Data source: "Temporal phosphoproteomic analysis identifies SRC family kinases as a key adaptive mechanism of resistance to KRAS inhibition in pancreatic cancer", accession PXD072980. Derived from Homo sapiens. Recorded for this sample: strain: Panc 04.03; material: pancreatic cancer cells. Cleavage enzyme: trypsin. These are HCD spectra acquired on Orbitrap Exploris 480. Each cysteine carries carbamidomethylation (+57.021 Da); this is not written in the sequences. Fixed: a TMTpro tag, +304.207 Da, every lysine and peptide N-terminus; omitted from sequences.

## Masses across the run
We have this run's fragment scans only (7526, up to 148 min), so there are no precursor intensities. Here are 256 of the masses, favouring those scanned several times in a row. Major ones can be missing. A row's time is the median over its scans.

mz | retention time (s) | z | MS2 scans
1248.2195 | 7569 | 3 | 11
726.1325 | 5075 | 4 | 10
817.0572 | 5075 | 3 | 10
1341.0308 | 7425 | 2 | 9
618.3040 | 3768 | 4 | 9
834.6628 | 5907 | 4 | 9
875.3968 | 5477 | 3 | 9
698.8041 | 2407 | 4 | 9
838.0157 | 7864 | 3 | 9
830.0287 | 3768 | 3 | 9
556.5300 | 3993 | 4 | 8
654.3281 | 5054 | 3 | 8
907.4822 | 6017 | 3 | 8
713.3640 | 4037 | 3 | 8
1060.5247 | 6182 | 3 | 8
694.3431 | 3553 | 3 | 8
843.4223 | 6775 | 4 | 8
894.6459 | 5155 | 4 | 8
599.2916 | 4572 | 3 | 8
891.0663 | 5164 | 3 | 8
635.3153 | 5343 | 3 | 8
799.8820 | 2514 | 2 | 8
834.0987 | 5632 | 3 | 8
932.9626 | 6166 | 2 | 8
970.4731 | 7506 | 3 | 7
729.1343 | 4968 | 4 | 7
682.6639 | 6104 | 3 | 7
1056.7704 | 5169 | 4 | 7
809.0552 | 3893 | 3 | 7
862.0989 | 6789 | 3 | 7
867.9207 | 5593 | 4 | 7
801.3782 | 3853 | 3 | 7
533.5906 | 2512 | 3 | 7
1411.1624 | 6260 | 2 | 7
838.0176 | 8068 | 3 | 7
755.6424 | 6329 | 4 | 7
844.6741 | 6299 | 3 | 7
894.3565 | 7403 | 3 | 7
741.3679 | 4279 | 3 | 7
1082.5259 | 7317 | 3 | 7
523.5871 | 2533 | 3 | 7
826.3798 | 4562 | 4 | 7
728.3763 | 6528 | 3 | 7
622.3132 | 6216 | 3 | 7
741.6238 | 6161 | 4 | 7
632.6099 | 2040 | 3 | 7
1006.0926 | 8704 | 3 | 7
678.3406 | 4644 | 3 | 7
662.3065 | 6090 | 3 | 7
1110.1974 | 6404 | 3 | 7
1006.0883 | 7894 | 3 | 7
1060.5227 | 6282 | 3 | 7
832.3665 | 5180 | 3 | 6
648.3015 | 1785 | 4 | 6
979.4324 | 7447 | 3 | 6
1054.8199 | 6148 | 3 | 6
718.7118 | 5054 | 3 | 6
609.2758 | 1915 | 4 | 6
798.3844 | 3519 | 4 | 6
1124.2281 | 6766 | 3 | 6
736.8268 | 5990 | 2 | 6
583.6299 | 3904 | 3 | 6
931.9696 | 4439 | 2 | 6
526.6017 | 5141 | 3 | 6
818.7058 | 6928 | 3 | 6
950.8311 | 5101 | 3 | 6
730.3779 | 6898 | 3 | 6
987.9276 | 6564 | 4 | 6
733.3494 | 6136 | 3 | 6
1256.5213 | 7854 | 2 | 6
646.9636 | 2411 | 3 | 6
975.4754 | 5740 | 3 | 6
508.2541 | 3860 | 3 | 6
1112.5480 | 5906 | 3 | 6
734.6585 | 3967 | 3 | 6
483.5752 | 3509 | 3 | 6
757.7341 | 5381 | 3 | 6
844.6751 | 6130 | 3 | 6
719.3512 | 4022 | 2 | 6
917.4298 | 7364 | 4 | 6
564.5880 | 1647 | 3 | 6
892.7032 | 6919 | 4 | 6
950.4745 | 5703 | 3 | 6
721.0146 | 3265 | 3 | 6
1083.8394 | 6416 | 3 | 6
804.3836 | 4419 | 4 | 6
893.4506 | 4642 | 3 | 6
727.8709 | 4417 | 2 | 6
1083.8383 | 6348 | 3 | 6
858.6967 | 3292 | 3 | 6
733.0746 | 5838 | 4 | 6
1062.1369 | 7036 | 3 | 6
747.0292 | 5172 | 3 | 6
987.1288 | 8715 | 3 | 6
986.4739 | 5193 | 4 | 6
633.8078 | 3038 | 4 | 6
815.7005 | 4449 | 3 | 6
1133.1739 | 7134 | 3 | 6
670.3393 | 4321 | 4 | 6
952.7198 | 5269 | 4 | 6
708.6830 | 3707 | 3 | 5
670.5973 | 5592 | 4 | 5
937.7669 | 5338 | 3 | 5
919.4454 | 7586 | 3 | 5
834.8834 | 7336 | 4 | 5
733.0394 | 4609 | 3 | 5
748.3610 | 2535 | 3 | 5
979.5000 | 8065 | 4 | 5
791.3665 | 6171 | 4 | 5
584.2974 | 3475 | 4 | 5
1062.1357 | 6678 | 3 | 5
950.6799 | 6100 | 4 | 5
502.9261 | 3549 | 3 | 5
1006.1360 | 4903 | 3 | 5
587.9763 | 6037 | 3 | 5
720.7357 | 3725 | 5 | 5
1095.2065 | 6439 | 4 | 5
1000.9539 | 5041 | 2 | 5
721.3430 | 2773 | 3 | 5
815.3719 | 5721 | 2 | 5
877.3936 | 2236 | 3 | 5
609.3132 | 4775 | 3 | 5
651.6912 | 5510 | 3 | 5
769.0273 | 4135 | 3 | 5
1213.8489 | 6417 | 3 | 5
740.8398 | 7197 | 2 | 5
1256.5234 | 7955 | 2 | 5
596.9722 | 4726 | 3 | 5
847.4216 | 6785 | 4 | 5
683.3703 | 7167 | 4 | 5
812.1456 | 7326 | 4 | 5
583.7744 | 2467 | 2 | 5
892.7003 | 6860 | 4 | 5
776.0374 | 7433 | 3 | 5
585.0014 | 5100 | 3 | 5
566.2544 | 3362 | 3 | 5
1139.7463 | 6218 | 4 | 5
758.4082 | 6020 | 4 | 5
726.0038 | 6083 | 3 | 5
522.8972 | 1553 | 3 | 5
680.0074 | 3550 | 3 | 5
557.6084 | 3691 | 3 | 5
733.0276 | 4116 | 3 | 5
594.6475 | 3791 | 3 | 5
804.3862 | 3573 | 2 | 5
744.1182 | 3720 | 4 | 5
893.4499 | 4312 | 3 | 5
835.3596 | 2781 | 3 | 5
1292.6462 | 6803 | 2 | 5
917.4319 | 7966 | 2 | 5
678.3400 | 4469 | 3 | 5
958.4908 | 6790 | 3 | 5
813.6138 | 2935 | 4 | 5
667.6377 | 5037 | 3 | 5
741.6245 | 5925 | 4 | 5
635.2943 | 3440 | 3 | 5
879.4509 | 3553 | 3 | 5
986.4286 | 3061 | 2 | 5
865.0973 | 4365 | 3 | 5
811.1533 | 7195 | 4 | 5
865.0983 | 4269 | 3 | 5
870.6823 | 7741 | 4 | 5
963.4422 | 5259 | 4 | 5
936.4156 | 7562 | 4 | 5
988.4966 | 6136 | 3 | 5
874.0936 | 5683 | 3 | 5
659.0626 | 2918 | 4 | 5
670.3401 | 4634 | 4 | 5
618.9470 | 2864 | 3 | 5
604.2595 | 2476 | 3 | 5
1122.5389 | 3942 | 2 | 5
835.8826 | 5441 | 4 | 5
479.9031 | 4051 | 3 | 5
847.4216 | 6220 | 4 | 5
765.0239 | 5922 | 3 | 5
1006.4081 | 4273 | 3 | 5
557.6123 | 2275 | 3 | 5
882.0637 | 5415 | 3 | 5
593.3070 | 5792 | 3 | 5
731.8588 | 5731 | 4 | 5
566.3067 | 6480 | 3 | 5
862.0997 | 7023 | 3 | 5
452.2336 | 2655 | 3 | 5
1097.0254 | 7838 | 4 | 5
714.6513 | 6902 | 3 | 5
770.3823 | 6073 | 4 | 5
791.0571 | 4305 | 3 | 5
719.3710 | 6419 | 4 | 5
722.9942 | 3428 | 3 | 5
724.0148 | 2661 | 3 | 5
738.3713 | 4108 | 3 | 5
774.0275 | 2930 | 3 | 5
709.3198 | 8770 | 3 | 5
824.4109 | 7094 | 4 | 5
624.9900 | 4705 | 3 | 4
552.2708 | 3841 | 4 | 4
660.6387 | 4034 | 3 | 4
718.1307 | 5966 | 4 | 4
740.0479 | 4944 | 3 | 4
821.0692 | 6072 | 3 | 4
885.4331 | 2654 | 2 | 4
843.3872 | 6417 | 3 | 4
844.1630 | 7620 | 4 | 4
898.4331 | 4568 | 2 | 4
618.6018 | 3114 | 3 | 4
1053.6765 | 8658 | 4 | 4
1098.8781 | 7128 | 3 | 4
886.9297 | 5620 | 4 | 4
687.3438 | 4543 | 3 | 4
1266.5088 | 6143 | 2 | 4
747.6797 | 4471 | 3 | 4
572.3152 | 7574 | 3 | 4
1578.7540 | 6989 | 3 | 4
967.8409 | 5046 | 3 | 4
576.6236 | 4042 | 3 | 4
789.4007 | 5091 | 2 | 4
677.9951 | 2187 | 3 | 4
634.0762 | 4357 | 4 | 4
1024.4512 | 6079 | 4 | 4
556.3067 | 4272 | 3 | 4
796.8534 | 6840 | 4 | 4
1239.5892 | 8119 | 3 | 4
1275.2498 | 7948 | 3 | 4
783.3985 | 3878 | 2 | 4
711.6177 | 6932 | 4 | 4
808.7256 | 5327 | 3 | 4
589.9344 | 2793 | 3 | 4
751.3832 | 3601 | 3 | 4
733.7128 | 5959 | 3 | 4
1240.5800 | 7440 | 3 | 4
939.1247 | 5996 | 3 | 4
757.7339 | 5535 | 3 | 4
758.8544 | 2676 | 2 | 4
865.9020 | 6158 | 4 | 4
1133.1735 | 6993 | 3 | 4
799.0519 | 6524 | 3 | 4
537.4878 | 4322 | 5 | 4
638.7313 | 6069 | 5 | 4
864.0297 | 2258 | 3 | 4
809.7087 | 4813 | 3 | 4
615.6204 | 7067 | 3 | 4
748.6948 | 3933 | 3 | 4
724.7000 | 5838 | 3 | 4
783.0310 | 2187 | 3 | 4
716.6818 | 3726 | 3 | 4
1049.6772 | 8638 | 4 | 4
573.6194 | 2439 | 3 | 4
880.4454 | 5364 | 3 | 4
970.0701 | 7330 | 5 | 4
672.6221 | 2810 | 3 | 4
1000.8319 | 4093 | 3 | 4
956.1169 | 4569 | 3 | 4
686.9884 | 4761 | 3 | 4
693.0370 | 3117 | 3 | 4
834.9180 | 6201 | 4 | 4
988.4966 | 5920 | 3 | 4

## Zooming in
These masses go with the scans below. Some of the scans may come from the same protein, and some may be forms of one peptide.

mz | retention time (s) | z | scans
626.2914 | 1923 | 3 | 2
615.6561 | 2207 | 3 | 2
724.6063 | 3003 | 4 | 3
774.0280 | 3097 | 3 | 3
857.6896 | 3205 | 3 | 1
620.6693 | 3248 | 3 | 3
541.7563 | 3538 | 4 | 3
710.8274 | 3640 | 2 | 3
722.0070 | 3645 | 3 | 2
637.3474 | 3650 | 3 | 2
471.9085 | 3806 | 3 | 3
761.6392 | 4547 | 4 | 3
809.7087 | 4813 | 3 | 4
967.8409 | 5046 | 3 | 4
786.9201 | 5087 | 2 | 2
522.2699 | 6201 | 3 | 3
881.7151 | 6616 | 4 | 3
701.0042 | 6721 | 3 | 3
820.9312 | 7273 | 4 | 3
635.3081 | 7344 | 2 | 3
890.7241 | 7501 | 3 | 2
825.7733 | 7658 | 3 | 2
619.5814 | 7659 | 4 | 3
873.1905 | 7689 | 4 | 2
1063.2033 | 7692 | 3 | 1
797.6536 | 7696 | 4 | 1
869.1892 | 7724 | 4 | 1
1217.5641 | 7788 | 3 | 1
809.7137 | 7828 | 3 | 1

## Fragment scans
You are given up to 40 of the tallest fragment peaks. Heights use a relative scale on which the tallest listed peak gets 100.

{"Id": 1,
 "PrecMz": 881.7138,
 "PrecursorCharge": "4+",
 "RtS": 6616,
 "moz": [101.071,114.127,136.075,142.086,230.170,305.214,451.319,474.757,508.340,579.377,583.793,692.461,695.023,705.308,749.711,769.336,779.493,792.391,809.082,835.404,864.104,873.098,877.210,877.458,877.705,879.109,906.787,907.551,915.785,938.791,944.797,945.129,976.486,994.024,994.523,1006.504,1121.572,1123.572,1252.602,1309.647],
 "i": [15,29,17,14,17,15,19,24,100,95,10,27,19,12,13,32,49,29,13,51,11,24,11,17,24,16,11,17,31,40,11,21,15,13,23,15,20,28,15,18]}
Ranked matches:
- SRAEAESMY[+79.9663]QIKYEELQSLAGK, probability 98%
Peak assignments: y1 at 451.319 | y2 at 508.340 | y3 at 579.377 | y4 at 692.461 | y5 at 779.493 | y6 at 907.551 | b6²⁺ at 474.757 | b8²⁺ at 583.793 | b9²⁺ at 705.308 | b10²⁺ at 769.336 | b12³⁺ at 695.023 | b14³⁺ at 792.391 | b15²⁺ at 1252.602 | b15³⁺ at 835.404 | b16³⁺ at 873.098 | b17³⁺ at 915.785 | b18³⁺ at 944.797 | precursor-H2O⁴⁺ at 877.210 | precursor-NH3⁴⁺ at 877.458 | imm. Q at 101.071 | imm. Y at 136.075 | tag ion at 305.214 | precursor-NH3⁴⁺ M+1 at 877.705 | b18³⁺ M+1 at 945.129

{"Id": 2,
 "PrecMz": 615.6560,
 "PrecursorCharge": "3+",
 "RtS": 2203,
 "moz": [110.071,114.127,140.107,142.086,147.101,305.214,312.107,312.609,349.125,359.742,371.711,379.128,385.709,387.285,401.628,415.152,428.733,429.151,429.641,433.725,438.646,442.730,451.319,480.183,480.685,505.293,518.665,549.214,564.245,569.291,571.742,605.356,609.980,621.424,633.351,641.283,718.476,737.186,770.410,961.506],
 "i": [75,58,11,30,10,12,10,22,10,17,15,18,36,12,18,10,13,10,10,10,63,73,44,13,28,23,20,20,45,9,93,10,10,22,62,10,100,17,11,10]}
Ranked matches:
- AEQHNY[+79.9663]PGIK, probability 99%
Peak assignments: y1 at 451.319 | y3 at 621.424 | y4 at 718.476 | y4²⁺ at 359.742 | y5 at 961.506 | b2 at 505.293 | b3 at 633.351 | b4 at 770.410 | b4²⁺ at 385.709 | b5²⁺ at 442.730 | b6²⁺ at 564.245 | b8²⁺ at 641.283 | b5-H2O²⁺ at 433.725 | a3 at 605.356 | precursor-NH3³⁺ at 609.980 | imm. H at 110.071 | tag ion at 305.214

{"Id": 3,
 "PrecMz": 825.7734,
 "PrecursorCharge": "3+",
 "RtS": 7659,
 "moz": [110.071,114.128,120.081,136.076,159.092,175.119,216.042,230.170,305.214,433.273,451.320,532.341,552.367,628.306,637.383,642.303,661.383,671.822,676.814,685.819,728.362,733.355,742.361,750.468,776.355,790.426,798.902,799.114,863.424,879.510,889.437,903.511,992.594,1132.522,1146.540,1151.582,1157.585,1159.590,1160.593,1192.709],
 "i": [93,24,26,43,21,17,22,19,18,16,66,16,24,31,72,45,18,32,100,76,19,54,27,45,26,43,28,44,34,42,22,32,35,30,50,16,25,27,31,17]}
Ranked matches:
- QVEELY[+79.9663]HSLLELGEK, probability 99%
Peak assignments: y1 at 451.320 | y3 at 637.383 | y4 at 750.468 | y5 at 879.510 | y6 at 992.594 | y8 at 1192.709 | b1 at 433.273 | b2 at 532.341 | b3 at 661.383 | b4 at 790.426 | b5 at 903.511 | b6 at 1146.540 | b7²⁺ at 642.303 | b8²⁺ at 685.819 | b9²⁺ at 742.361 | b10²⁺ at 798.902 | b11²⁺ at 863.424 | b8-H2O²⁺ at 676.814 | b9-H2O²⁺ at 733.355 | imm. H at 110.071 | imm. Y at 136.076 | imm. Y(ph) at 216.042 | tag ion at 305.214

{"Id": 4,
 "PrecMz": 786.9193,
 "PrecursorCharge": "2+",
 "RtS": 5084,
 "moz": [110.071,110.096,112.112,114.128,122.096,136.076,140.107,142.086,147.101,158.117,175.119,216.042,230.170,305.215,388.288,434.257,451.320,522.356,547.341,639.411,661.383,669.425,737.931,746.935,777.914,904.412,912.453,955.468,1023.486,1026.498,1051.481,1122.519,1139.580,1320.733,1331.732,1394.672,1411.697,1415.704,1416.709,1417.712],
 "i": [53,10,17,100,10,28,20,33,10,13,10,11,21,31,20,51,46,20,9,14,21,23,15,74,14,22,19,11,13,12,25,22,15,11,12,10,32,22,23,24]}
Ranked matches:
- ELNY[+79.9663]FAK, probability 99%
Peak assignments: y1 at 451.320 | y2 at 522.356 | y3 at 669.425 | y4 at 912.453 | y5 at 1026.498 | y6 at 1139.580 | b1 at 434.257 | b2 at 547.341 | b3 at 661.383 | b4 at 904.412 | b5 at 1051.481 | b6 at 1122.519 | a5 at 1023.486 | precursor-H3PO4²⁺ at 737.931 | precursor-H2O²⁺ at 777.914 | imm. Y at 136.076 | imm. Y(ph) at 216.042 | tag ion at 305.215

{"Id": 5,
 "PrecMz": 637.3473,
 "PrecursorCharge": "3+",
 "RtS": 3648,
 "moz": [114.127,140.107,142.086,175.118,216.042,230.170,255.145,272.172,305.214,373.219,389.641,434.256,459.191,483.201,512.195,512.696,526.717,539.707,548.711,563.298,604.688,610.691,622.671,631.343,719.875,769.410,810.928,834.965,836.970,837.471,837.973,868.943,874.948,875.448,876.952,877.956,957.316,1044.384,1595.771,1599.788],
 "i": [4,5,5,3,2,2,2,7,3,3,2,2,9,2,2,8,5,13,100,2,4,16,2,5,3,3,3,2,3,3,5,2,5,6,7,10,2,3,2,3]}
Ranked matches:
- EELY[+79.9663]SKVTPR, probability 90%
Peak assignments: y1 at 175.118 | y2 at 272.172 | y3 at 373.219 | b1 at 434.256 | b2 at 563.298 | b6²⁺ at 719.875 | b7²⁺ at 769.410 | y2-NH3 at 255.145 | b8-H2O²⁺ at 810.928 | precursor-H3PO4³⁺ at 604.688 | precursor-H2O³⁺ at 631.343 | imm. Y(ph) at 216.042 | tag ion at 305.214

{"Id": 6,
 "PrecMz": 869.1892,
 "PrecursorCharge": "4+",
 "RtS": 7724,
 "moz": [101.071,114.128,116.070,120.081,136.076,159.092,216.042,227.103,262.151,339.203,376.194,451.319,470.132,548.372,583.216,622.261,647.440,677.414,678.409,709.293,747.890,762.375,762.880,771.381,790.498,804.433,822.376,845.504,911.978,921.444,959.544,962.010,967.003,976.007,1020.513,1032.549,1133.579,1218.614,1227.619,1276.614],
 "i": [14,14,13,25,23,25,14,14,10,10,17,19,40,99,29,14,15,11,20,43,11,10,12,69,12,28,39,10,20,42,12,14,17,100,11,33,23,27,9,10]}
Ranked matches:
- QLYEEEIRELQSQISDTSVVLSMDNSR, probability 99%
Peak assignments: y2 at 262.151 | y3 at 376.194 | y5 at 622.261 | y6 at 709.293 | y7 at 822.376 | y8 at 921.444 | y9 at 1020.513 | y14²⁺ at 762.375 | b9²⁺ at 747.890 | b10²⁺ at 804.433 | b12²⁺ at 911.978 | b13²⁺ at 976.007 | b14²⁺ at 1032.549 | b16²⁺ at 1133.579 | b18²⁺ at 1227.619 | b13-H2O²⁺ at 967.003 | b18-H2O²⁺ at 1218.614 | imm. Q at 101.071 | imm. Y at 136.076 | y14²⁺ M+1 at 762.880

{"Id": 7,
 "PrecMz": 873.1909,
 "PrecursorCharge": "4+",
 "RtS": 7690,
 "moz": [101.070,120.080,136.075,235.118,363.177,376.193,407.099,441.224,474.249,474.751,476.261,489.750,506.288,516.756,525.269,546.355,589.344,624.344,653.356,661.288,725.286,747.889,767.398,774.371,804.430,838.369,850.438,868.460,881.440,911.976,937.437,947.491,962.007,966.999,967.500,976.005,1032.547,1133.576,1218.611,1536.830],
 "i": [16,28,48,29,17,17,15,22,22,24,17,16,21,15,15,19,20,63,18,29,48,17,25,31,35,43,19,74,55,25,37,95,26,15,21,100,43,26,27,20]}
Relative to scan 6, the neutral mass is about 16.01 Da heavier. Recurring here: scan 6's b9²⁺, b10²⁺, b12²⁺, b13²⁺, b14²⁺, b16²⁺ and y3. Moved by the same mass: scan 6's y6 to 725.286, y7 to 838.369, y8 to 937.437.
Ranked matches:
- QLYEEEIRELQSQISDTSVVLSM[+15.9949]DNSR, probability 99%
Peak assignments: y3 at 376.193 | y6 at 725.286 | y7 at 838.369 | y8 at 937.437 | b2 at 546.355 | b5 at 967.500 | b9²⁺ at 747.889 | b10²⁺ at 804.430 | b11²⁺ at 868.460 | b12²⁺ at 911.976 | b13²⁺ at 976.005 | b14²⁺ at 1032.547 | b16²⁺ at 1133.576 | y6-CH4SO at 661.288 | y7-CH4SO at 774.371 | b13-H2O²⁺ at 966.999 | b18-H2O²⁺ at 1218.611 | imm. Q at 101.070 | imm. Y at 136.075

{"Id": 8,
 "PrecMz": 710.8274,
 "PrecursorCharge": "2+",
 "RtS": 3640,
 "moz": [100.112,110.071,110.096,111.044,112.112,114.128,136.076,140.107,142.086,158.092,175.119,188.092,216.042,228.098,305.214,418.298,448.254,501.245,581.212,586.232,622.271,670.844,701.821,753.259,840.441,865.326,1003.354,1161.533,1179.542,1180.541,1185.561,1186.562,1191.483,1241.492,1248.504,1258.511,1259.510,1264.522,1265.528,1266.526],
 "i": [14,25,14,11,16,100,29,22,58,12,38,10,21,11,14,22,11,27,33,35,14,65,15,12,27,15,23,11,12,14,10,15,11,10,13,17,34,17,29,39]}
Ranked matches:
- IYSGDY[+79.9663]YR, probability 50%
- IYSGDYY[+79.9663]R, probability 45%
Too few site-determining ions to place the modification firmly.
Peak assignments (top candidate): y1 at 175.119 | y3 at 581.212 | y5 at 753.259 | y7 at 1003.354 | b1 at 418.298 | b5 at 840.441 | y1-NH3 at 158.092 | precursor-H2O²⁺ at 701.821 | imm. Y at 136.076 | imm. Y(ph) at 216.042 | tag ion at 305.214

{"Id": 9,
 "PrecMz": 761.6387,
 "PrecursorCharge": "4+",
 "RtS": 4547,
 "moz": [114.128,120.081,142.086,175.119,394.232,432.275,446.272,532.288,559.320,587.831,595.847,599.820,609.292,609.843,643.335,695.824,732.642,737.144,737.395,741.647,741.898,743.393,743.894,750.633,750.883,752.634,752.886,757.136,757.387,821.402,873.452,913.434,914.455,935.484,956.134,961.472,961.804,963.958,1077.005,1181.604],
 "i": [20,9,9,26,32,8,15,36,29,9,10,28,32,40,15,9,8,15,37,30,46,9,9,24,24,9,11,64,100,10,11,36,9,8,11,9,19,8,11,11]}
Ranked matches:
- RPVSFPETPY[+79.9663]TVSPAGADRVPPYR, probability 90%
Peak assignments: y1 at 175.119 | y4 at 532.288 | y6²⁺ at 394.232 | y11²⁺ at 599.820 | y12²⁺ at 643.335 | y14²⁺ at 743.393 | y16²⁺ at 913.434 | y16³⁺ at 609.292 | y17²⁺ at 963.958 | y19²⁺ at 1077.005 | b5²⁺ at 446.272 | b7²⁺ at 559.320 | b8²⁺ at 609.843 | y11-NH3 at 1181.604 | b11-H2O²⁺ at 821.402 | b13-H2O²⁺ at 914.455 | precursor-H3PO4⁴⁺ at 737.144 | precursor-H2O⁴⁺ at 757.136 | precursor-NH3⁴⁺ at 757.387 | imm. F at 120.081 | precursor-H3PO4⁴⁺ M+1 at 737.395 | y14²⁺ M+1 at 743.894

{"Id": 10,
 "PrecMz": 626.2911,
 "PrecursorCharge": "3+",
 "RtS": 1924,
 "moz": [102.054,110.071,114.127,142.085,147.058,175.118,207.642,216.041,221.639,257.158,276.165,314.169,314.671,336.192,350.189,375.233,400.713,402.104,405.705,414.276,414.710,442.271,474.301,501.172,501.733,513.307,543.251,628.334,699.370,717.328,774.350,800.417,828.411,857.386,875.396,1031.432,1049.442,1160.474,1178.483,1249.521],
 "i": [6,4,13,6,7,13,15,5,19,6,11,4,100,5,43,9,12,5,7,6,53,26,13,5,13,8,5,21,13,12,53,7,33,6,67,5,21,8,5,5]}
Ranked matches: no reliable match

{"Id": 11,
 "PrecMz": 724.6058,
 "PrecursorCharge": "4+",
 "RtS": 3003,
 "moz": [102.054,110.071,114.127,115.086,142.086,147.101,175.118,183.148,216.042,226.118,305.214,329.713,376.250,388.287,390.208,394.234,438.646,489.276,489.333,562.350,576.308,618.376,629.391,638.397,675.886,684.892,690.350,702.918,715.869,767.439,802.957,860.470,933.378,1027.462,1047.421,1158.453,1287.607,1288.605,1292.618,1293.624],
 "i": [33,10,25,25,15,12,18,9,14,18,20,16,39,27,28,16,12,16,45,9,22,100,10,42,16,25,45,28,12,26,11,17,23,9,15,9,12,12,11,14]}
Ranked matches:
- AIEPQKEEADENY[+79.9663]NSVNTR, probability 99%
Peak assignments: y1 at 175.118 | y3 at 390.208 | y4 at 489.276 | y5 at 576.308 | y6 at 690.350 | y7 at 933.378 | y8 at 1047.421 | b1 at 376.250 | b2 at 489.333 | b3 at 618.376 | b6²⁺ at 638.397 | b7²⁺ at 702.918 | b8²⁺ at 767.439 | b9²⁺ at 802.957 | b10²⁺ at 860.470 | y9-H2O at 1158.453 | b6-H2O²⁺ at 629.391 | internal-PQ at 226.118 | internal-KE at 562.350 | imm. E at 102.054 | imm. Y(ph) at 216.042 | tag ion at 305.214

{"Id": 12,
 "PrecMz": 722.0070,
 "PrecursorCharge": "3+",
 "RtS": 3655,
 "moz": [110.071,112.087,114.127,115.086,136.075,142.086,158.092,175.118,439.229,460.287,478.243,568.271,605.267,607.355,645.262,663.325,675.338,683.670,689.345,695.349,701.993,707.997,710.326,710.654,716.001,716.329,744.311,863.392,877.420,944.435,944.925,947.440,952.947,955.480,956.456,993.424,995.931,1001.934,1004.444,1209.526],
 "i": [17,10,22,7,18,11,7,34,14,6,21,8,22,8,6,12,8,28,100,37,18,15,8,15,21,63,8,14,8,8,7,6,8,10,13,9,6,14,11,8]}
Ranked matches:
- SREYDRLY[+79.9663]EEYTR, probability 99%
Peak assignments: y1 at 175.118 | y3 at 439.229 | y4 at 568.271 | y8 at 1209.526 | y8²⁺ at 605.267 | y10²⁺ at 744.311 | b5 at 955.480 | b5²⁺ at 478.243 | b10²⁺ at 863.392 | b11²⁺ at 944.925 | y1-NH3 at 158.092 | precursor-H3PO4³⁺ at 689.345 | precursor-H2O³⁺ at 716.001 | precursor-NH3³⁺ at 716.329 | imm. R-NH3 at 112.087 | imm. Y at 136.075

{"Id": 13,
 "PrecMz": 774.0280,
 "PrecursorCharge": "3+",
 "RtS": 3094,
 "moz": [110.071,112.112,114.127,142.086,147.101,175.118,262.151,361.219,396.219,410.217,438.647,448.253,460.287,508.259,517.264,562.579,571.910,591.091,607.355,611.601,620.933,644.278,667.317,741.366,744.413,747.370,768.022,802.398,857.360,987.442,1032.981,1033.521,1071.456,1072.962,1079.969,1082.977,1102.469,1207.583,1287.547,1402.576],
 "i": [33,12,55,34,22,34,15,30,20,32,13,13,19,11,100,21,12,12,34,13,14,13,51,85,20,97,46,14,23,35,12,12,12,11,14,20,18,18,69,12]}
Ranked matches:
- RDNEVDGQDY[+79.9663]HFVVSR, probability 99%
Peak assignments: y1 at 175.118 | y2 at 262.151 | y3 at 361.219 | y4 at 460.287 | y5 at 607.355 | y6 at 744.413 | y7 at 987.442 | y8 at 1102.469 | y10 at 1287.547 | y10²⁺ at 644.278 | y11 at 1402.576 | b4²⁺ at 410.217 | b6 at 1033.521 | b6²⁺ at 517.264 | b9²⁺ at 667.317 | b11²⁺ at 857.360 | b4-NH3 at 802.398 | b6-H2O²⁺ at 508.259 | precursor-H3PO4³⁺ at 741.366 | precursor-H2O³⁺ at 768.022 | imm. H at 110.071

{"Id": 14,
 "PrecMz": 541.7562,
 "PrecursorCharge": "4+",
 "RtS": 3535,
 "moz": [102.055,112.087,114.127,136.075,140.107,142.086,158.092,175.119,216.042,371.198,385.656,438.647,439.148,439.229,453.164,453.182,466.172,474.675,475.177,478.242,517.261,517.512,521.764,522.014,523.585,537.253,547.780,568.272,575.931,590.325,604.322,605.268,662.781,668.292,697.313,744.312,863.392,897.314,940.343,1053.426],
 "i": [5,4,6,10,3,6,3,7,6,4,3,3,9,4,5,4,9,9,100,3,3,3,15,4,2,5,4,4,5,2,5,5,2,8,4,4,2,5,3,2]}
The same neutral mass as scan 12, at another charge, but 2 min earlier. Shared peaks include that scan's b5²⁺, b10²⁺, y1, y3, y4, y8²⁺ and y10²⁺.
Ranked matches:
- SREYDRLY[+79.9663]EEYTR, probability 99%
Peak assignments: y1 at 175.119 | y3 at 439.229 | y4 at 568.272 | y5 at 697.313 | y6 at 940.343 | y7 at 1053.426 | y8²⁺ at 605.268 | y9²⁺ at 662.781 | y10²⁺ at 744.312 | b5²⁺ at 478.242 | b6³⁺ at 371.198 | b10²⁺ at 863.392 | b10³⁺ at 575.931 | y1-NH3 at 158.092 | b6-NH3²⁺ at 547.780 | b7-NH3²⁺ at 604.322 | precursor-H3PO4⁴⁺ at 517.261 | precursor-H2O⁴⁺ at 537.253 | imm. E at 102.055 | imm. R-NH3 at 112.087 | imm. Y at 136.075 | imm. Y(ph) at 216.042 | precursor-H3PO4⁴⁺ M+1 at 517.512

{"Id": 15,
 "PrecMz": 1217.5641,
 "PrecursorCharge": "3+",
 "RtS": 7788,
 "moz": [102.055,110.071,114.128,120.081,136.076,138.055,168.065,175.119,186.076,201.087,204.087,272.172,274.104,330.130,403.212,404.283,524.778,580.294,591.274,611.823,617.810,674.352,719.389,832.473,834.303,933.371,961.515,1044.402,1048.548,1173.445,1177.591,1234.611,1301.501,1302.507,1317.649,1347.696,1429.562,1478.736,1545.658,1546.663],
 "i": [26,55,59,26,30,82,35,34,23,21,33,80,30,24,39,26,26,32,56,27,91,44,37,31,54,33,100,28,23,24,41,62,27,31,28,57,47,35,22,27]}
Ranked matches:
- VAEDLESEGLMAEEVQAVQQQEVY[+79.9663]GMMPR, probability 99%
Peak assignments: y1 at 175.119 | y2 at 272.172 | y3 at 403.212 | y5 at 591.274 | y6 at 834.303 | y7 at 933.371 | y12 at 1545.658 | b1 at 404.283 | b4 at 719.389 | b5 at 832.473 | b6 at 961.515 | b7 at 1048.548 | b8 at 1177.591 | b9 at 1234.611 | b10 at 1347.696 | b11 at 1478.736 | y8-H2O at 1044.402 | y9-NH3 at 1173.445 | y10-NH3 at 1301.501 | y11-NH3 at 1429.562 | internal-AE at 201.087 | internal-SEG at 274.104 | internal-AEE at 330.130 | imm. E at 102.055 | imm. Y at 136.076 | y10-NH3 M+1 at 1302.507 | y12 M+1 at 1546.663

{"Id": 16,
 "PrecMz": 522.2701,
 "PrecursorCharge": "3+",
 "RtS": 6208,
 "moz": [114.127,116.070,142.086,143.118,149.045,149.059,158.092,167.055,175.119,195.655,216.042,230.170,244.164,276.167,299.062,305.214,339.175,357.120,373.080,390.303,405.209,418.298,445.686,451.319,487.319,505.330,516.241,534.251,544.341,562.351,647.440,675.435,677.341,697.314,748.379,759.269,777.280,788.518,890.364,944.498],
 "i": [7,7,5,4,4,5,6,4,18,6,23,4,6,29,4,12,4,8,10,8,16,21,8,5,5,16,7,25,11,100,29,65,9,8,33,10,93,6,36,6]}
Ranked matches:
- ISGLIY[+79.9663]EETR, probability 99%
Peak assignments: y1 at 175.119 | y2 at 276.167 | y3 at 405.209 | y4 at 534.251 | y5 at 777.280 | y6 at 890.364 | y6²⁺ at 445.686 | b1 at 418.298 | b2 at 505.330 | b3 at 562.351 | b4 at 675.435 | b5 at 788.518 | y1-NH3 at 158.092 | y4-H2O at 516.241 | y5-H2O at 759.269 | b2-H2O at 487.319 | b3-H2O at 544.341 | a1 at 390.303 | a4 at 647.440 | internal-IY[+79.9663] at 357.120 | internal-Y[+79.9663]E at 373.080 | imm. Y(ph) at 216.042 | tag ion at 305.214

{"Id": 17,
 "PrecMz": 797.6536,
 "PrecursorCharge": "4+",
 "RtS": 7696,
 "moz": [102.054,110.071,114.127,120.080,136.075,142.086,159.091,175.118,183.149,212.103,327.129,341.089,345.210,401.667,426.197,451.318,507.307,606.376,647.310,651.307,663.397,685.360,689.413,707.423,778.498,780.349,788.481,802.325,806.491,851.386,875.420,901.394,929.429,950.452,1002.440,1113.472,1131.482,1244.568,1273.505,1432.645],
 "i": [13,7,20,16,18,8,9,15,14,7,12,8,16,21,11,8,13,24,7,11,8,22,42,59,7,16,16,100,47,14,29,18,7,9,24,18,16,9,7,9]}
Ranked matches:
- TTVTVPNDGGPIEAVSTIETVPY[+79.9663]WTR, probability 90%
Peak assignments: y1 at 175.118 | y5 at 802.325 | y5²⁺ at 401.667 | y6 at 901.394 | y7 at 1002.440 | y8 at 1131.482 | y9 at 1244.568 | y11 at 1432.645 | b2 at 507.307 | b3 at 606.376 | b4 at 707.423 | b5 at 806.491 | y8-H2O at 1113.472 | b4-H2O at 689.413 | b5-H2O at 788.481 | a5 at 778.498 | internal-PN at 212.103 | internal-PND at 327.129 | internal-PY[+79.9663] at 341.089 | internal-VPND at 426.197 | imm. E at 102.054 | imm. Y at 136.075 | imm. W at 159.091

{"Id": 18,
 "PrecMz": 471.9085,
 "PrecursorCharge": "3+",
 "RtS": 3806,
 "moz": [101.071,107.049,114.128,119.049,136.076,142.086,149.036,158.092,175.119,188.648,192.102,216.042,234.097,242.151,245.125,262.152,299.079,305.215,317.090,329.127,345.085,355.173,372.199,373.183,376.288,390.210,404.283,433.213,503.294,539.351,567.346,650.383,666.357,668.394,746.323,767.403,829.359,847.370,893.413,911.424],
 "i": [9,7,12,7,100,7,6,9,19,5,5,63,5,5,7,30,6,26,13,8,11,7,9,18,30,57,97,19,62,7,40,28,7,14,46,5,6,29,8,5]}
Ranked matches:
- VYTY[+79.9663]IQSR, probability 99%
Peak assignments: y1 at 175.119 | y2 at 262.152 | y3 at 390.210 | y4 at 503.294 | y5 at 746.323 | y6 at 847.370 | b1 at 404.283 | b2 at 567.346 | b3 at 668.394 | b4 at 911.424 | y1-NH3 at 158.092 | y2-NH3 at 245.125 | y3-H2O at 372.199 | y3-NH3 at 373.183 | y6-H2O at 829.359 | b3-H2O at 650.383 | b4-H2O at 893.413 | a1 at 376.288 | a2 at 539.351 | internal-IQ at 242.151 | internal-TY[+79.9663]-CO at 317.090 | internal-TY[+79.9663] at 345.085 | imm. Q at 101.071 | imm. Y at 136.076 | imm. Y(ph) at 216.042 | tag ion at 305.215

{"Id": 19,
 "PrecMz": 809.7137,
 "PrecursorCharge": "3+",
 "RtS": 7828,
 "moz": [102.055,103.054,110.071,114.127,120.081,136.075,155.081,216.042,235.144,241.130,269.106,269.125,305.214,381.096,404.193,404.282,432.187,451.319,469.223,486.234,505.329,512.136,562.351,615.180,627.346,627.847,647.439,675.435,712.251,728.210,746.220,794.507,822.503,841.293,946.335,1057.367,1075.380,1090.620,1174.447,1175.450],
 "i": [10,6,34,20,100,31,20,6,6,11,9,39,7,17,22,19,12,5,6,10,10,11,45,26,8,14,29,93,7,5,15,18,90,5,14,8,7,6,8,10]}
Ranked matches:
- VTGLFPGNYVESIMHY[+79.9663]TD, probability 99%
Peak assignments: y4 at 615.180 | y5 at 746.220 | y7 at 946.335 | y8 at 1075.380 | y9 at 1174.447 | b1 at 404.282 | b2 at 505.329 | b3 at 562.351 | b4 at 675.435 | b5 at 822.503 | b8 at 1090.620 | y5-H2O at 728.210 | y6-H2O at 841.293 | y8-H2O at 1057.367 | a4 at 647.439 | a5 at 794.507 | internal-PG at 155.081 | internal-MH at 269.106 | internal-PGN at 269.125 | internal-HY[+79.9663] at 381.096 | internal-PGNY at 432.187 | internal-SIMH at 469.223 | internal-MHY[+79.9663] at 512.136 | imm. E at 102.055 | imm. H at 110.071 | imm. F at 120.081 | imm. Y at 136.075 | imm. Y(ph) at 216.042 | tag ion at 305.214 | y9 M+1 at 1175.450

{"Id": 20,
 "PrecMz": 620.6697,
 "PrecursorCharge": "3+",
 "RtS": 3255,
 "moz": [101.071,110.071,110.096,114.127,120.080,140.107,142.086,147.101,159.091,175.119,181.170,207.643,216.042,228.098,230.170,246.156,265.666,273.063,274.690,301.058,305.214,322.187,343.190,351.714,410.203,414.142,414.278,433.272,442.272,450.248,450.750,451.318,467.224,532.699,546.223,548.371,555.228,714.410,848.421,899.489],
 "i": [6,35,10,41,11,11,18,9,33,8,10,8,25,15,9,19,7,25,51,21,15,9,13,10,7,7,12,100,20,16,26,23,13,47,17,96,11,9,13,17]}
Ranked matches:
- QPPSQGLGY[+79.9663]PK, probability 99%
Peak assignments: y1 at 451.318 | y2 at 548.371 | y2²⁺ at 274.690 | y4 at 848.421 | b1 at 433.272 | b4 at 714.410 | b6 at 899.489 | internal-PPSQ at 410.203 | internal-LGY[+79.9663] at 414.142 | internal-PPSQG at 467.224 | imm. Q at 101.071 | imm. Y(ph) at 216.042 | tag ion at 305.214

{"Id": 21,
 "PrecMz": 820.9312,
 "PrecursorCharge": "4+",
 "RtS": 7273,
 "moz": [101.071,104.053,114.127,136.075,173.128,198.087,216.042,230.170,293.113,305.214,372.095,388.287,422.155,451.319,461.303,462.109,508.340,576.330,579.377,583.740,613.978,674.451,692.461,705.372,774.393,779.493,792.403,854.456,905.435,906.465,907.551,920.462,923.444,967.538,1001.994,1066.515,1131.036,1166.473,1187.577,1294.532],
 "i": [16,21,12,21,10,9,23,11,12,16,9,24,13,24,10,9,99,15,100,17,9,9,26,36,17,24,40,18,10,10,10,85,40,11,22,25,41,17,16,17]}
Relative to scan 1, this peptide measures about 243.13 Da lighter. Shared peaks include scan 1's y1, y2, y3, y4, y5 and y6. Shifted by that mass, divided by the ion's charge: that scan's b15²⁺ to 1131.036 (b13²⁺ here).
Ranked matches:
- AEAESMY[+79.9663]QIKYEELQSLAGK, probability 99%
Peak assignments: y1 at 451.319 | y2 at 508.340 | y3 at 579.377 | y4 at 692.461 | y5 at 779.493 | y6 at 907.551 | b3 at 576.330 | b4 at 705.372 | b5 at 792.403 | b6 at 923.444 | b7 at 1166.473 | b8 at 1294.532 | b10²⁺ at 920.462 | b11²⁺ at 1001.994 | b12²⁺ at 1066.515 | b13²⁺ at 1131.036 | b14²⁺ at 1187.577 | y4-H2O at 674.451 | b5-H2O at 774.393 | b6-H2O at 905.435 | internal-YE at 293.113 | internal-Y[+79.9663]Q at 372.095 | internal-YEE at 422.155 | internal-SMY[+79.9663] at 462.109 | internal-KYEE at 854.456 | imm. Q at 101.071 | imm. M at 104.053 | imm. Y at 136.075 | imm. Y(ph) at 216.042 | tag ion at 305.214

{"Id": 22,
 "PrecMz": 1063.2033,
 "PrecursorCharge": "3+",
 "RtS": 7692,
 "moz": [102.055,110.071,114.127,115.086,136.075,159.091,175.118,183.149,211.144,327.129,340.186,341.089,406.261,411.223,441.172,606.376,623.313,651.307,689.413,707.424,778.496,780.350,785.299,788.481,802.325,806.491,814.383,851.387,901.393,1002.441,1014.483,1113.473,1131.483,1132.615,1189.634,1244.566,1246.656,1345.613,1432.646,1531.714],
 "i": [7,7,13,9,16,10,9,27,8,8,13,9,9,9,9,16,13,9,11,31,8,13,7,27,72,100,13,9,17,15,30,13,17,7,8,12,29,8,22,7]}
The same neutral mass as scan 17, at another charge and at about the same time. Recurring here: that scan's b5, y1, y5, y6, y7, y8, y9 and y11.
Ranked matches:
- TTVTVPNDGGPIEAVSTIETVPY[+79.9663]WTR, probability 99%
Peak assignments: y1 at 175.118 | y5 at 802.325 | y6 at 901.393 | y7 at 1002.441 | y8 at 1131.483 | y9 at 1244.566 | y10 at 1345.613 | y11 at 1432.646 | y12 at 1531.714 | b1 at 406.261 | b3 at 606.376 | b4 at 707.424 | b5 at 806.491 | b8 at 1132.615 | b9 at 1189.634 | b10 at 1246.656 | y5-NH3 at 785.299 | y8-H2O at 1113.473 | b4-H2O at 689.413 | b5-H2O at 788.481 | a5 at 778.496 | internal-PI-CO at 183.149 | internal-PI at 211.144 | internal-PND at 327.129 | internal-PIE at 340.186 | internal-PY[+79.9663] at 341.089 | internal-PIEA at 411.223 | internal-PNDGG at 441.172 | imm. E at 102.055 | imm. Y at 136.075 | imm. W at 159.091

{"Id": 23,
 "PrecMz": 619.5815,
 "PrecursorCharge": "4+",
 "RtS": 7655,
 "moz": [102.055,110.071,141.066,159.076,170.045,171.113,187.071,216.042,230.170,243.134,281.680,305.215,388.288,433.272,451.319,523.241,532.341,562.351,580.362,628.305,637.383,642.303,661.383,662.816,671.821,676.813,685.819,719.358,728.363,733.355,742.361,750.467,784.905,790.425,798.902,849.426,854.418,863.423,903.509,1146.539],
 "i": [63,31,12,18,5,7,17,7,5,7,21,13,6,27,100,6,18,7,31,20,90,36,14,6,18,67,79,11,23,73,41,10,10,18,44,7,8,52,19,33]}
The same neutral mass as scan 3, in a different charge state and at about the same time. Recurring here: that scan's b7²⁺, b8²⁺, b9²⁺, b10²⁺, b11²⁺, y1, y3 and y4.
Ranked matches:
- QVEELY[+79.9663]HSLLELGEK, probability 99%
Peak assignments: y1 at 451.319 | y2 at 580.362 | y3 at 637.383 | y4 at 750.467 | b1 at 433.272 | b2 at 532.341 | b3 at 661.383 | b4 at 790.425 | b5 at 903.509 | b6 at 1146.539 | b7²⁺ at 642.303 | b8²⁺ at 685.819 | b9²⁺ at 742.361 | b10²⁺ at 798.902 | b11²⁺ at 863.423 | y2-H2O at 562.351 | y2-H2O²⁺ at 281.680 | b8-H2O²⁺ at 676.813 | b9-H2O²⁺ at 733.355 | b11-H2O²⁺ at 854.418 | internal-GE-CO at 159.076 | internal-LG at 171.113 | internal-GE at 187.071 | internal-EL at 243.134 | imm. E at 102.055 | imm. H at 110.071 | imm. Y(ph) at 216.042 | tag ion at 305.215

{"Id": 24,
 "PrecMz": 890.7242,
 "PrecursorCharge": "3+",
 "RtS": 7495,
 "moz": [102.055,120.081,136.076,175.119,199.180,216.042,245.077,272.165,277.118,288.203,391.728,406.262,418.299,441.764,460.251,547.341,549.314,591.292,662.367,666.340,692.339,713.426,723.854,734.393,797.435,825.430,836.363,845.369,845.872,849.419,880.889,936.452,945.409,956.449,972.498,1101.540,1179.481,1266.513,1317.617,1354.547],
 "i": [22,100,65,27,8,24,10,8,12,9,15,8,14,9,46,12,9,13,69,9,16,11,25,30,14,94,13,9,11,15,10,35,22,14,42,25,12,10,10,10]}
Ranked matches:
- LEDYFETDSSY[+79.9663]SDANNFIR, probability 98%
Peak assignments: y1 at 175.119 | y2 at 288.203 | y4 at 549.314 | y6 at 734.393 | y7 at 849.419 | y8 at 936.452 | y9 at 1179.481 | y10 at 1266.513 | b1 at 418.299 | b2 at 547.341 | b3 at 662.367 | b4 at 825.430 | b5 at 972.498 | b6 at 1101.540 | b8 at 1317.617 | a4 at 797.435 | internal-ED at 245.077 | internal-FE at 277.118 | imm. E at 102.055 | imm. F at 120.081 | imm. Y at 136.076 | imm. Y(ph) at 216.042

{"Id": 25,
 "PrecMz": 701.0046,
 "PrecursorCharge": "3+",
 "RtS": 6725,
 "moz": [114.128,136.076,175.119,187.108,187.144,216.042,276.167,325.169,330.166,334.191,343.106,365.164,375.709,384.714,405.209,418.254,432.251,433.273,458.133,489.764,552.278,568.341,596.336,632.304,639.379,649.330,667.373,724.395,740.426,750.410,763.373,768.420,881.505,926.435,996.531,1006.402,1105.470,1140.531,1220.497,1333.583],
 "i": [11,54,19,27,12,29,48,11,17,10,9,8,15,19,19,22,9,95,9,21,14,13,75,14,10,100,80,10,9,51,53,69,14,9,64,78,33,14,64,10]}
Ranked matches:
- QYATLDVY[+79.9663]NPFETR, probability 99%
Peak assignments: y1 at 175.119 | y2 at 276.167 | y3 at 405.209 | y4 at 552.278 | y5 at 649.330 | y5²⁺ at 325.169 | y6 at 763.373 | y7 at 1006.402 | y8 at 1105.470 | y9 at 1220.497 | y10 at 1333.583 | b1 at 433.273 | b2 at 596.336 | b3 at 667.373 | b4 at 768.420 | b5 at 881.505 | b6 at 996.531 | y5-NH3 at 632.304 | b4-H2O at 750.410 | a2 at 568.341 | a3 at 639.379 | a4 at 740.426 | internal-TLD at 330.166 | internal-VY[+79.9663] at 343.106 | internal-DVY[+79.9663] at 458.133 | imm. Y at 136.076 | imm. Y(ph) at 216.042

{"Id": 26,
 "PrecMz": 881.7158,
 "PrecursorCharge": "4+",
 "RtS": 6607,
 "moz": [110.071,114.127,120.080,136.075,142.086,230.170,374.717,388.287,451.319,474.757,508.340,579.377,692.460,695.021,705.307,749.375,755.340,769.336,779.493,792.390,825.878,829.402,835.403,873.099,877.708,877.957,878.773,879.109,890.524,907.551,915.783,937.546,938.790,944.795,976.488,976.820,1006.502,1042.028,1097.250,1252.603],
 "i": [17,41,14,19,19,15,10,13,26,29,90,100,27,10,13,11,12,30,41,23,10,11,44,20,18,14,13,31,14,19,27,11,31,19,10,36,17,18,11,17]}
The same precursor as scan 1 and at about the same time. Shared peaks include that scan's b17³⁺, b18³⁺, y1, y2, y3, y4, y5 and y6.
Ranked matches:
- SRAEAESMY[+79.9663]QIKYEELQSLAGK, probability 95%
Peak assignments: y1 at 451.319 | y2 at 508.340 | y3 at 579.377 | y4 at 692.460 | y5 at 779.493 | y6 at 907.551 | y11²⁺ at 937.546 | b4²⁺ at 374.717 | b6²⁺ at 474.757 | b9²⁺ at 705.307 | b10²⁺ at 769.336 | b11²⁺ at 825.878 | b12²⁺ at 1042.028 | b12³⁺ at 695.021 | b13³⁺ at 749.375 | b14³⁺ at 792.390 | b15²⁺ at 1252.603 | b15³⁺ at 835.403 | b16³⁺ at 873.099 | b17³⁺ at 915.783 | b18³⁺ at 944.795 | y6-NH3 at 890.524 | imm. Y at 136.075

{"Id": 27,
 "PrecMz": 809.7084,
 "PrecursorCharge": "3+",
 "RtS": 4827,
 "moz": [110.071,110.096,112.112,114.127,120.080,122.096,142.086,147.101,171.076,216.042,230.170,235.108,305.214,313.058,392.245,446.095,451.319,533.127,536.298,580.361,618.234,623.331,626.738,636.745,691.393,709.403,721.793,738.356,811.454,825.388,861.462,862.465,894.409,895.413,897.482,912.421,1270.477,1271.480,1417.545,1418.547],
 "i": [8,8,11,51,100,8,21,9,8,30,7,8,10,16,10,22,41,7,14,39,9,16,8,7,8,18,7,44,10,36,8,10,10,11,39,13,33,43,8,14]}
Ranked matches:
- SGSSDSSY[+79.9663]DFLSTEEK, probability 99%
Peak assignments: y1 at 451.319 | y2 at 580.361 | y3 at 709.403 | y5 at 897.482 | b1 at 392.245 | b3 at 536.298 | b4 at 623.331 | b5 at 738.356 | b6 at 825.388 | b7 at 912.421 | b9 at 1270.477 | b10 at 1417.545 | y3-H2O at 691.393 | b7-H2O at 894.409 | internal-SY[+79.9663]D at 446.095 | internal-DSSY[+79.9663] at 533.127 | imm. F at 120.080 | imm. Y(ph) at 216.042 | tag ion at 305.214 | b7-H2O M+1 at 895.413 | b9 M+1 at 1271.480

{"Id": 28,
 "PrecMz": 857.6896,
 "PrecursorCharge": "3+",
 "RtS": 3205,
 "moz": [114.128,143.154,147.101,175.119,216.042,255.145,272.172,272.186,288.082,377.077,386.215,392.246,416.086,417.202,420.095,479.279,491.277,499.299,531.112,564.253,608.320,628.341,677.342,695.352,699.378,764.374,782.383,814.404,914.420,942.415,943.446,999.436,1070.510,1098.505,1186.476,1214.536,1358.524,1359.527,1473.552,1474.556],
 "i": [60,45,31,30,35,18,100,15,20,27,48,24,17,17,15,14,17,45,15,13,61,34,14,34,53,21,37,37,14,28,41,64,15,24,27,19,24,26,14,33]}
Ranked matches:
- SSESSCGVDGDY[+79.9663]EDAELNPR, probability 99%
Peak assignments: y1 at 175.119 | y2 at 272.172 | y3 at 386.215 | y4 at 499.299 | y5 at 628.341 | y6 at 699.378 | y7 at 814.404 | y8 at 943.446 | y9 at 1186.476 | y11 at 1358.524 | y12 at 1473.552 | b1 at 392.246 | b2 at 479.279 | b3 at 608.320 | b4 at 695.352 | b5 at 782.383 | b6 at 942.415 | b7 at 999.436 | b8 at 1098.505 | y2-NH3 at 255.145 | b4-H2O at 677.342 | b5-H2O at 764.374 | a6 at 914.420 | a8 at 1070.510 | internal-DGD at 288.082 | internal-GDY[+79.9663] at 416.086 | internal-DGDY[+79.9663] at 531.112 | imm. Y(ph) at 216.042 | y11 M+1 at 1359.527

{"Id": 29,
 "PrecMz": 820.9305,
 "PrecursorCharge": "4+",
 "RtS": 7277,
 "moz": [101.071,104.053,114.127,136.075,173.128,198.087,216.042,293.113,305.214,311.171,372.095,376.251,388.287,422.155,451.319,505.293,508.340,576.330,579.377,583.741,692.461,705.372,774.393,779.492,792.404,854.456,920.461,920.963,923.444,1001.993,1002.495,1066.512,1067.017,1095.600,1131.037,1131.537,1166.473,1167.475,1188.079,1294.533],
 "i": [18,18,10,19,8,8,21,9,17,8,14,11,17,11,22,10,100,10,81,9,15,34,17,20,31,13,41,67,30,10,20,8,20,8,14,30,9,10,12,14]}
Same precursor as scan 21 and at about the same time. The peaks in common include scan 21's b11²⁺, b12²⁺, b13²⁺, y1, y2, y3, y4 and y5.
Ranked matches:
- AEAESMY[+79.9663]QIKYEELQSLAGK, probability 99%
Peak assignments: y1 at 451.319 | y2 at 508.340 | y3 at 579.377 | y4 at 692.461 | y5 at 779.492 | b1 at 376.251 | b2 at 505.293 | b3 at 576.330 | b4 at 705.372 | b5 at 792.404 | b6 at 923.444 | b7 at 1166.473 | b8 at 1294.533 | b10²⁺ at 920.461 | b11²⁺ at 1001.993 | b12²⁺ at 1066.512 | b13²⁺ at 1131.037 | b5-H2O at 774.393 | internal-YE at 293.113 | internal-Y[+79.9663]Q at 372.095 | internal-YEE at 422.155 | internal-KYEE at 854.456 | imm. Q at 101.071 | imm. M at 104.053 | imm. Y at 136.075 | imm. Y(ph) at 216.042 | tag ion at 305.214 | b10²⁺ M+1 at 920.963 | b11²⁺ M+1 at 1002.495 | b12²⁺ M+1 at 1067.017 | b13²⁺ M+1 at 1131.537 | b7 M+1 at 1167.475

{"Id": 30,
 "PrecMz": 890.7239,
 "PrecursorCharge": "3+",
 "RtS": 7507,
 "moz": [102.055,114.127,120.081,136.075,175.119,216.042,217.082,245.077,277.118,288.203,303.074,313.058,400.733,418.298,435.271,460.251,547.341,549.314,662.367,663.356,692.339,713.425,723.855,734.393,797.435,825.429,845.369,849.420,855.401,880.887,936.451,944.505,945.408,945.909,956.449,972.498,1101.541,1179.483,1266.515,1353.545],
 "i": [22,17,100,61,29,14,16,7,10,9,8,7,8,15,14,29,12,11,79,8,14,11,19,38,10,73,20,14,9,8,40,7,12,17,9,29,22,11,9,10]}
The same precursor as scan 24 and at about the same time. Recurring here: that scan's y1, y2, y4, y6, y7, y8, y9 and y10.
Ranked matches:
- LEDYFETDSSY[+79.9663]SDANNFIR, probability 98%
Peak assignments: y1 at 175.119 | y2 at 288.203 | y3 at 435.271 | y4 at 549.314 | y5 at 663.356 | y6 at 734.393 | y7 at 849.420 | y8 at 936.451 | y9 at 1179.483 | y10 at 1266.515 | y11 at 1353.545 | b1 at 418.298 | b2 at 547.341 | b3 at 662.367 | b4 at 825.429 | b5 at 972.498 | b6 at 1101.541 | a4 at 797.435 | a5 at 944.505 | internal-TD at 217.082 | internal-ED at 245.077 | internal-FE at 277.118 | imm. E at 102.055 | imm. F at 120.081 | imm. Y at 136.075 | imm. Y(ph) at 216.042

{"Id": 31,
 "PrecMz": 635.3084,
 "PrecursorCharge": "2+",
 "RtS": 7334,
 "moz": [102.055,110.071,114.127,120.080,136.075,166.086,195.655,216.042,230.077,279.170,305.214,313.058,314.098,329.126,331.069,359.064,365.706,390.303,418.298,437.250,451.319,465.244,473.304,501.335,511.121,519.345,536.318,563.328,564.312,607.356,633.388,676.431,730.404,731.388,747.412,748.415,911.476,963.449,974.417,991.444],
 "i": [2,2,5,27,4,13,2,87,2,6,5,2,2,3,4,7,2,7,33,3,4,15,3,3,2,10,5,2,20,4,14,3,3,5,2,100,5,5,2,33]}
Ranked matches:
- ITNDY[+79.9663]IF, probability 99%
Peak assignments: y1 at 166.086 | y2 at 279.170 | b1 at 418.298 | b2 at 519.345 | b3 at 633.388 | b4 at 748.415 | b5 at 991.444 | b2-H2O at 501.335 | b4-H2O at 730.404 | b4-NH3 at 731.388 | b5-NH3 at 974.417 | a1 at 390.303 | a5 at 963.449 | internal-ND at 230.077 | internal-DY[+79.9663]-CO at 331.069 | internal-DY[+79.9663] at 359.064 | imm. F at 120.080 | imm. Y at 136.075 | imm. Y(ph) at 216.042 | tag ion at 305.214

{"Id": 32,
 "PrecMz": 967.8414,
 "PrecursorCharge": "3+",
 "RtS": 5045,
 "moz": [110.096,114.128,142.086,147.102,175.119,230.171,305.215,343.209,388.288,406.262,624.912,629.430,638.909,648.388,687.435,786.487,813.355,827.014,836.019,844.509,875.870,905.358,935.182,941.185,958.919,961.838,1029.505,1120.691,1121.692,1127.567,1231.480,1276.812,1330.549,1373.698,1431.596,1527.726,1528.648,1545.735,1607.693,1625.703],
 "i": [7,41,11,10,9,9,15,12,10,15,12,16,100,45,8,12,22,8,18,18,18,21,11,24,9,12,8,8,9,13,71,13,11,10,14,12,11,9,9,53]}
Ranked matches:
- TLEPVKPPTVPNDY[+79.9663]MTSPAR, probability 99%
Peak assignments: y1 at 175.119 | y3 at 343.209 | y7 at 905.358 | y10 at 1231.480 | y11 at 1330.549 | y12 at 1431.596 | y13 at 1528.648 | y14 at 1625.703 | y14²⁺ at 813.355 | y15²⁺ at 1029.505 | y17²⁺ at 1127.567 | b1 at 406.262 | b3 at 648.388 | b5 at 844.509 | b6 at 1276.812 | b6²⁺ at 638.909 | b7²⁺ at 687.435 | b9²⁺ at 786.487 | b10²⁺ at 836.019 | y14-H2O at 1607.693 | b10-H2O²⁺ at 827.014 | precursor-H3PO4³⁺ at 935.182 | precursor-H2O³⁺ at 961.838 | internal-PVK at 629.430 | tag ion at 305.215

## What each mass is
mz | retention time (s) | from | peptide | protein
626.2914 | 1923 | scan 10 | not assigned | -
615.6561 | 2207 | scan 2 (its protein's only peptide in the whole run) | AEQHNY[+79.9663]PGIK | CKAP2L (rests on one peptide)
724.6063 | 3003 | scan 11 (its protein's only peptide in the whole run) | AIEPQKEEADENY[+79.9663]NSVNTR | STX4 (rests on one peptide)
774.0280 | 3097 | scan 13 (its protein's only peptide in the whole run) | RDNEVDGQDY[+79.9663]HFVVSR | DLG3 (rests on one peptide)
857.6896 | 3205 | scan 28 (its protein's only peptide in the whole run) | SSESSCGVDGDY[+79.9663]EDAELNPR | BCR (rests on one peptide)
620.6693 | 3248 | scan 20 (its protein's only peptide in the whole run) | QPPSQGLGY[+79.9663]PK | PRRC2A (rests on one peptide)
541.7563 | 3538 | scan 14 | SREYDRLY[+79.9663]EEYTR | PIK3R1
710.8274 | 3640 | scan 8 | IYSGDY[+79.9663]YR (site uncertain) | TYRO3 (or a close relative)
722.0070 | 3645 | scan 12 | SREYDRLY[+79.9663]EEYTR | PIK3R1
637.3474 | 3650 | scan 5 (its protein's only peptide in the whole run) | EELY[+79.9663]SKVTPR | UBASH3B (rests on one peptide)
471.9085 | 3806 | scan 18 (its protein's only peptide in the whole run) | VYTY[+79.9663]IQSR | DYRK2 (or a close relative) (rests on one peptide)
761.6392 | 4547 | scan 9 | RPVSFPETPY[+79.9663]TVSPAGADRVPPYR | SIPA1L3
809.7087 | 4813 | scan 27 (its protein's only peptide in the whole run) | SGSSDSSY[+79.9663]DFLSTEEK | SARG (rests on one peptide)
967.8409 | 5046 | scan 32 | TLEPVKPPTVPNDY[+79.9663]MTSPAR | ABI1
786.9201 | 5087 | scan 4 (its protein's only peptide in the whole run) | ELNY[+79.9663]FAK | PGK1 (rests on one peptide)
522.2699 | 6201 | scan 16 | ISGLIY[+79.9663]EETR | H4C1
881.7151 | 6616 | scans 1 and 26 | SRAEAESMY[+79.9663]QIKYEELQSLAGK | KRT8 (or a close relative)
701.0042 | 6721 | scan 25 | QYATLDVY[+79.9663]NPFETR | SCAMP3
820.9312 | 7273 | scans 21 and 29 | AEAESMY[+79.9663]QIKYEELQSLAGK | KRT8 (or a close relative)
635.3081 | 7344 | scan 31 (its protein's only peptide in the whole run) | ITNDY[+79.9663]IF | KCT2 (or a close relative) (rests on one peptide)
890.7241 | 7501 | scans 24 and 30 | LEDYFETDSSY[+79.9663]SDANNFIR | FRK
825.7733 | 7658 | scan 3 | QVEELY[+79.9663]HSLLELGEK | SPTAN1
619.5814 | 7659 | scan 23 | QVEELY[+79.9663]HSLLELGEK | SPTAN1
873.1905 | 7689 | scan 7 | QLYEEEIRELQSQISDTSVVLSM[+15.9949]DNSR | KRT8 (or a close relative)
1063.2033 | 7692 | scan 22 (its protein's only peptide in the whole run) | TTVTVPNDGGPIEAVSTIETVPY[+79.9663]WTR | RACGAP1 (rests on one peptide)
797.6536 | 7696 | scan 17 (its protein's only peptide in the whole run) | TTVTVPNDGGPIEAVSTIETVPY[+79.9663]WTR | RACGAP1 (rests on one peptide)
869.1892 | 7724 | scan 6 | QLYEEEIRELQSQISDTSVVLSMDNSR | KRT8 (or a close relative)
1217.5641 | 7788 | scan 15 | VAEDLESEGLMAEEVQAVQQQEVY[+79.9663]GMMPR | SPTAN1
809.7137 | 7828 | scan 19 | VTGLFPGNYVESIMHY[+79.9663]TD | ABI1

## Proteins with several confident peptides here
- Scans 1, 6, 7, 21, 26 and 29: 3 peptides of Keratin, type II cytoskeletal 8 (KRT8, P05787). These scans cover residues 226-252 and 274-295 of its 483 residues.
- Scans 3, 15 and 23: 2 peptides of Spectrin alpha chain, non-erythrocytic 1 (SPTAN1, Q13813). These scans cover residues 1068-1082 and 1153-1181 of its 2472 residues.
- Scans 19 and 32: 2 peptides of Abl interactor 1 (ABI1, Q8IZP0). These scans cover residues 200-219 and 491-508 of its 508 residues.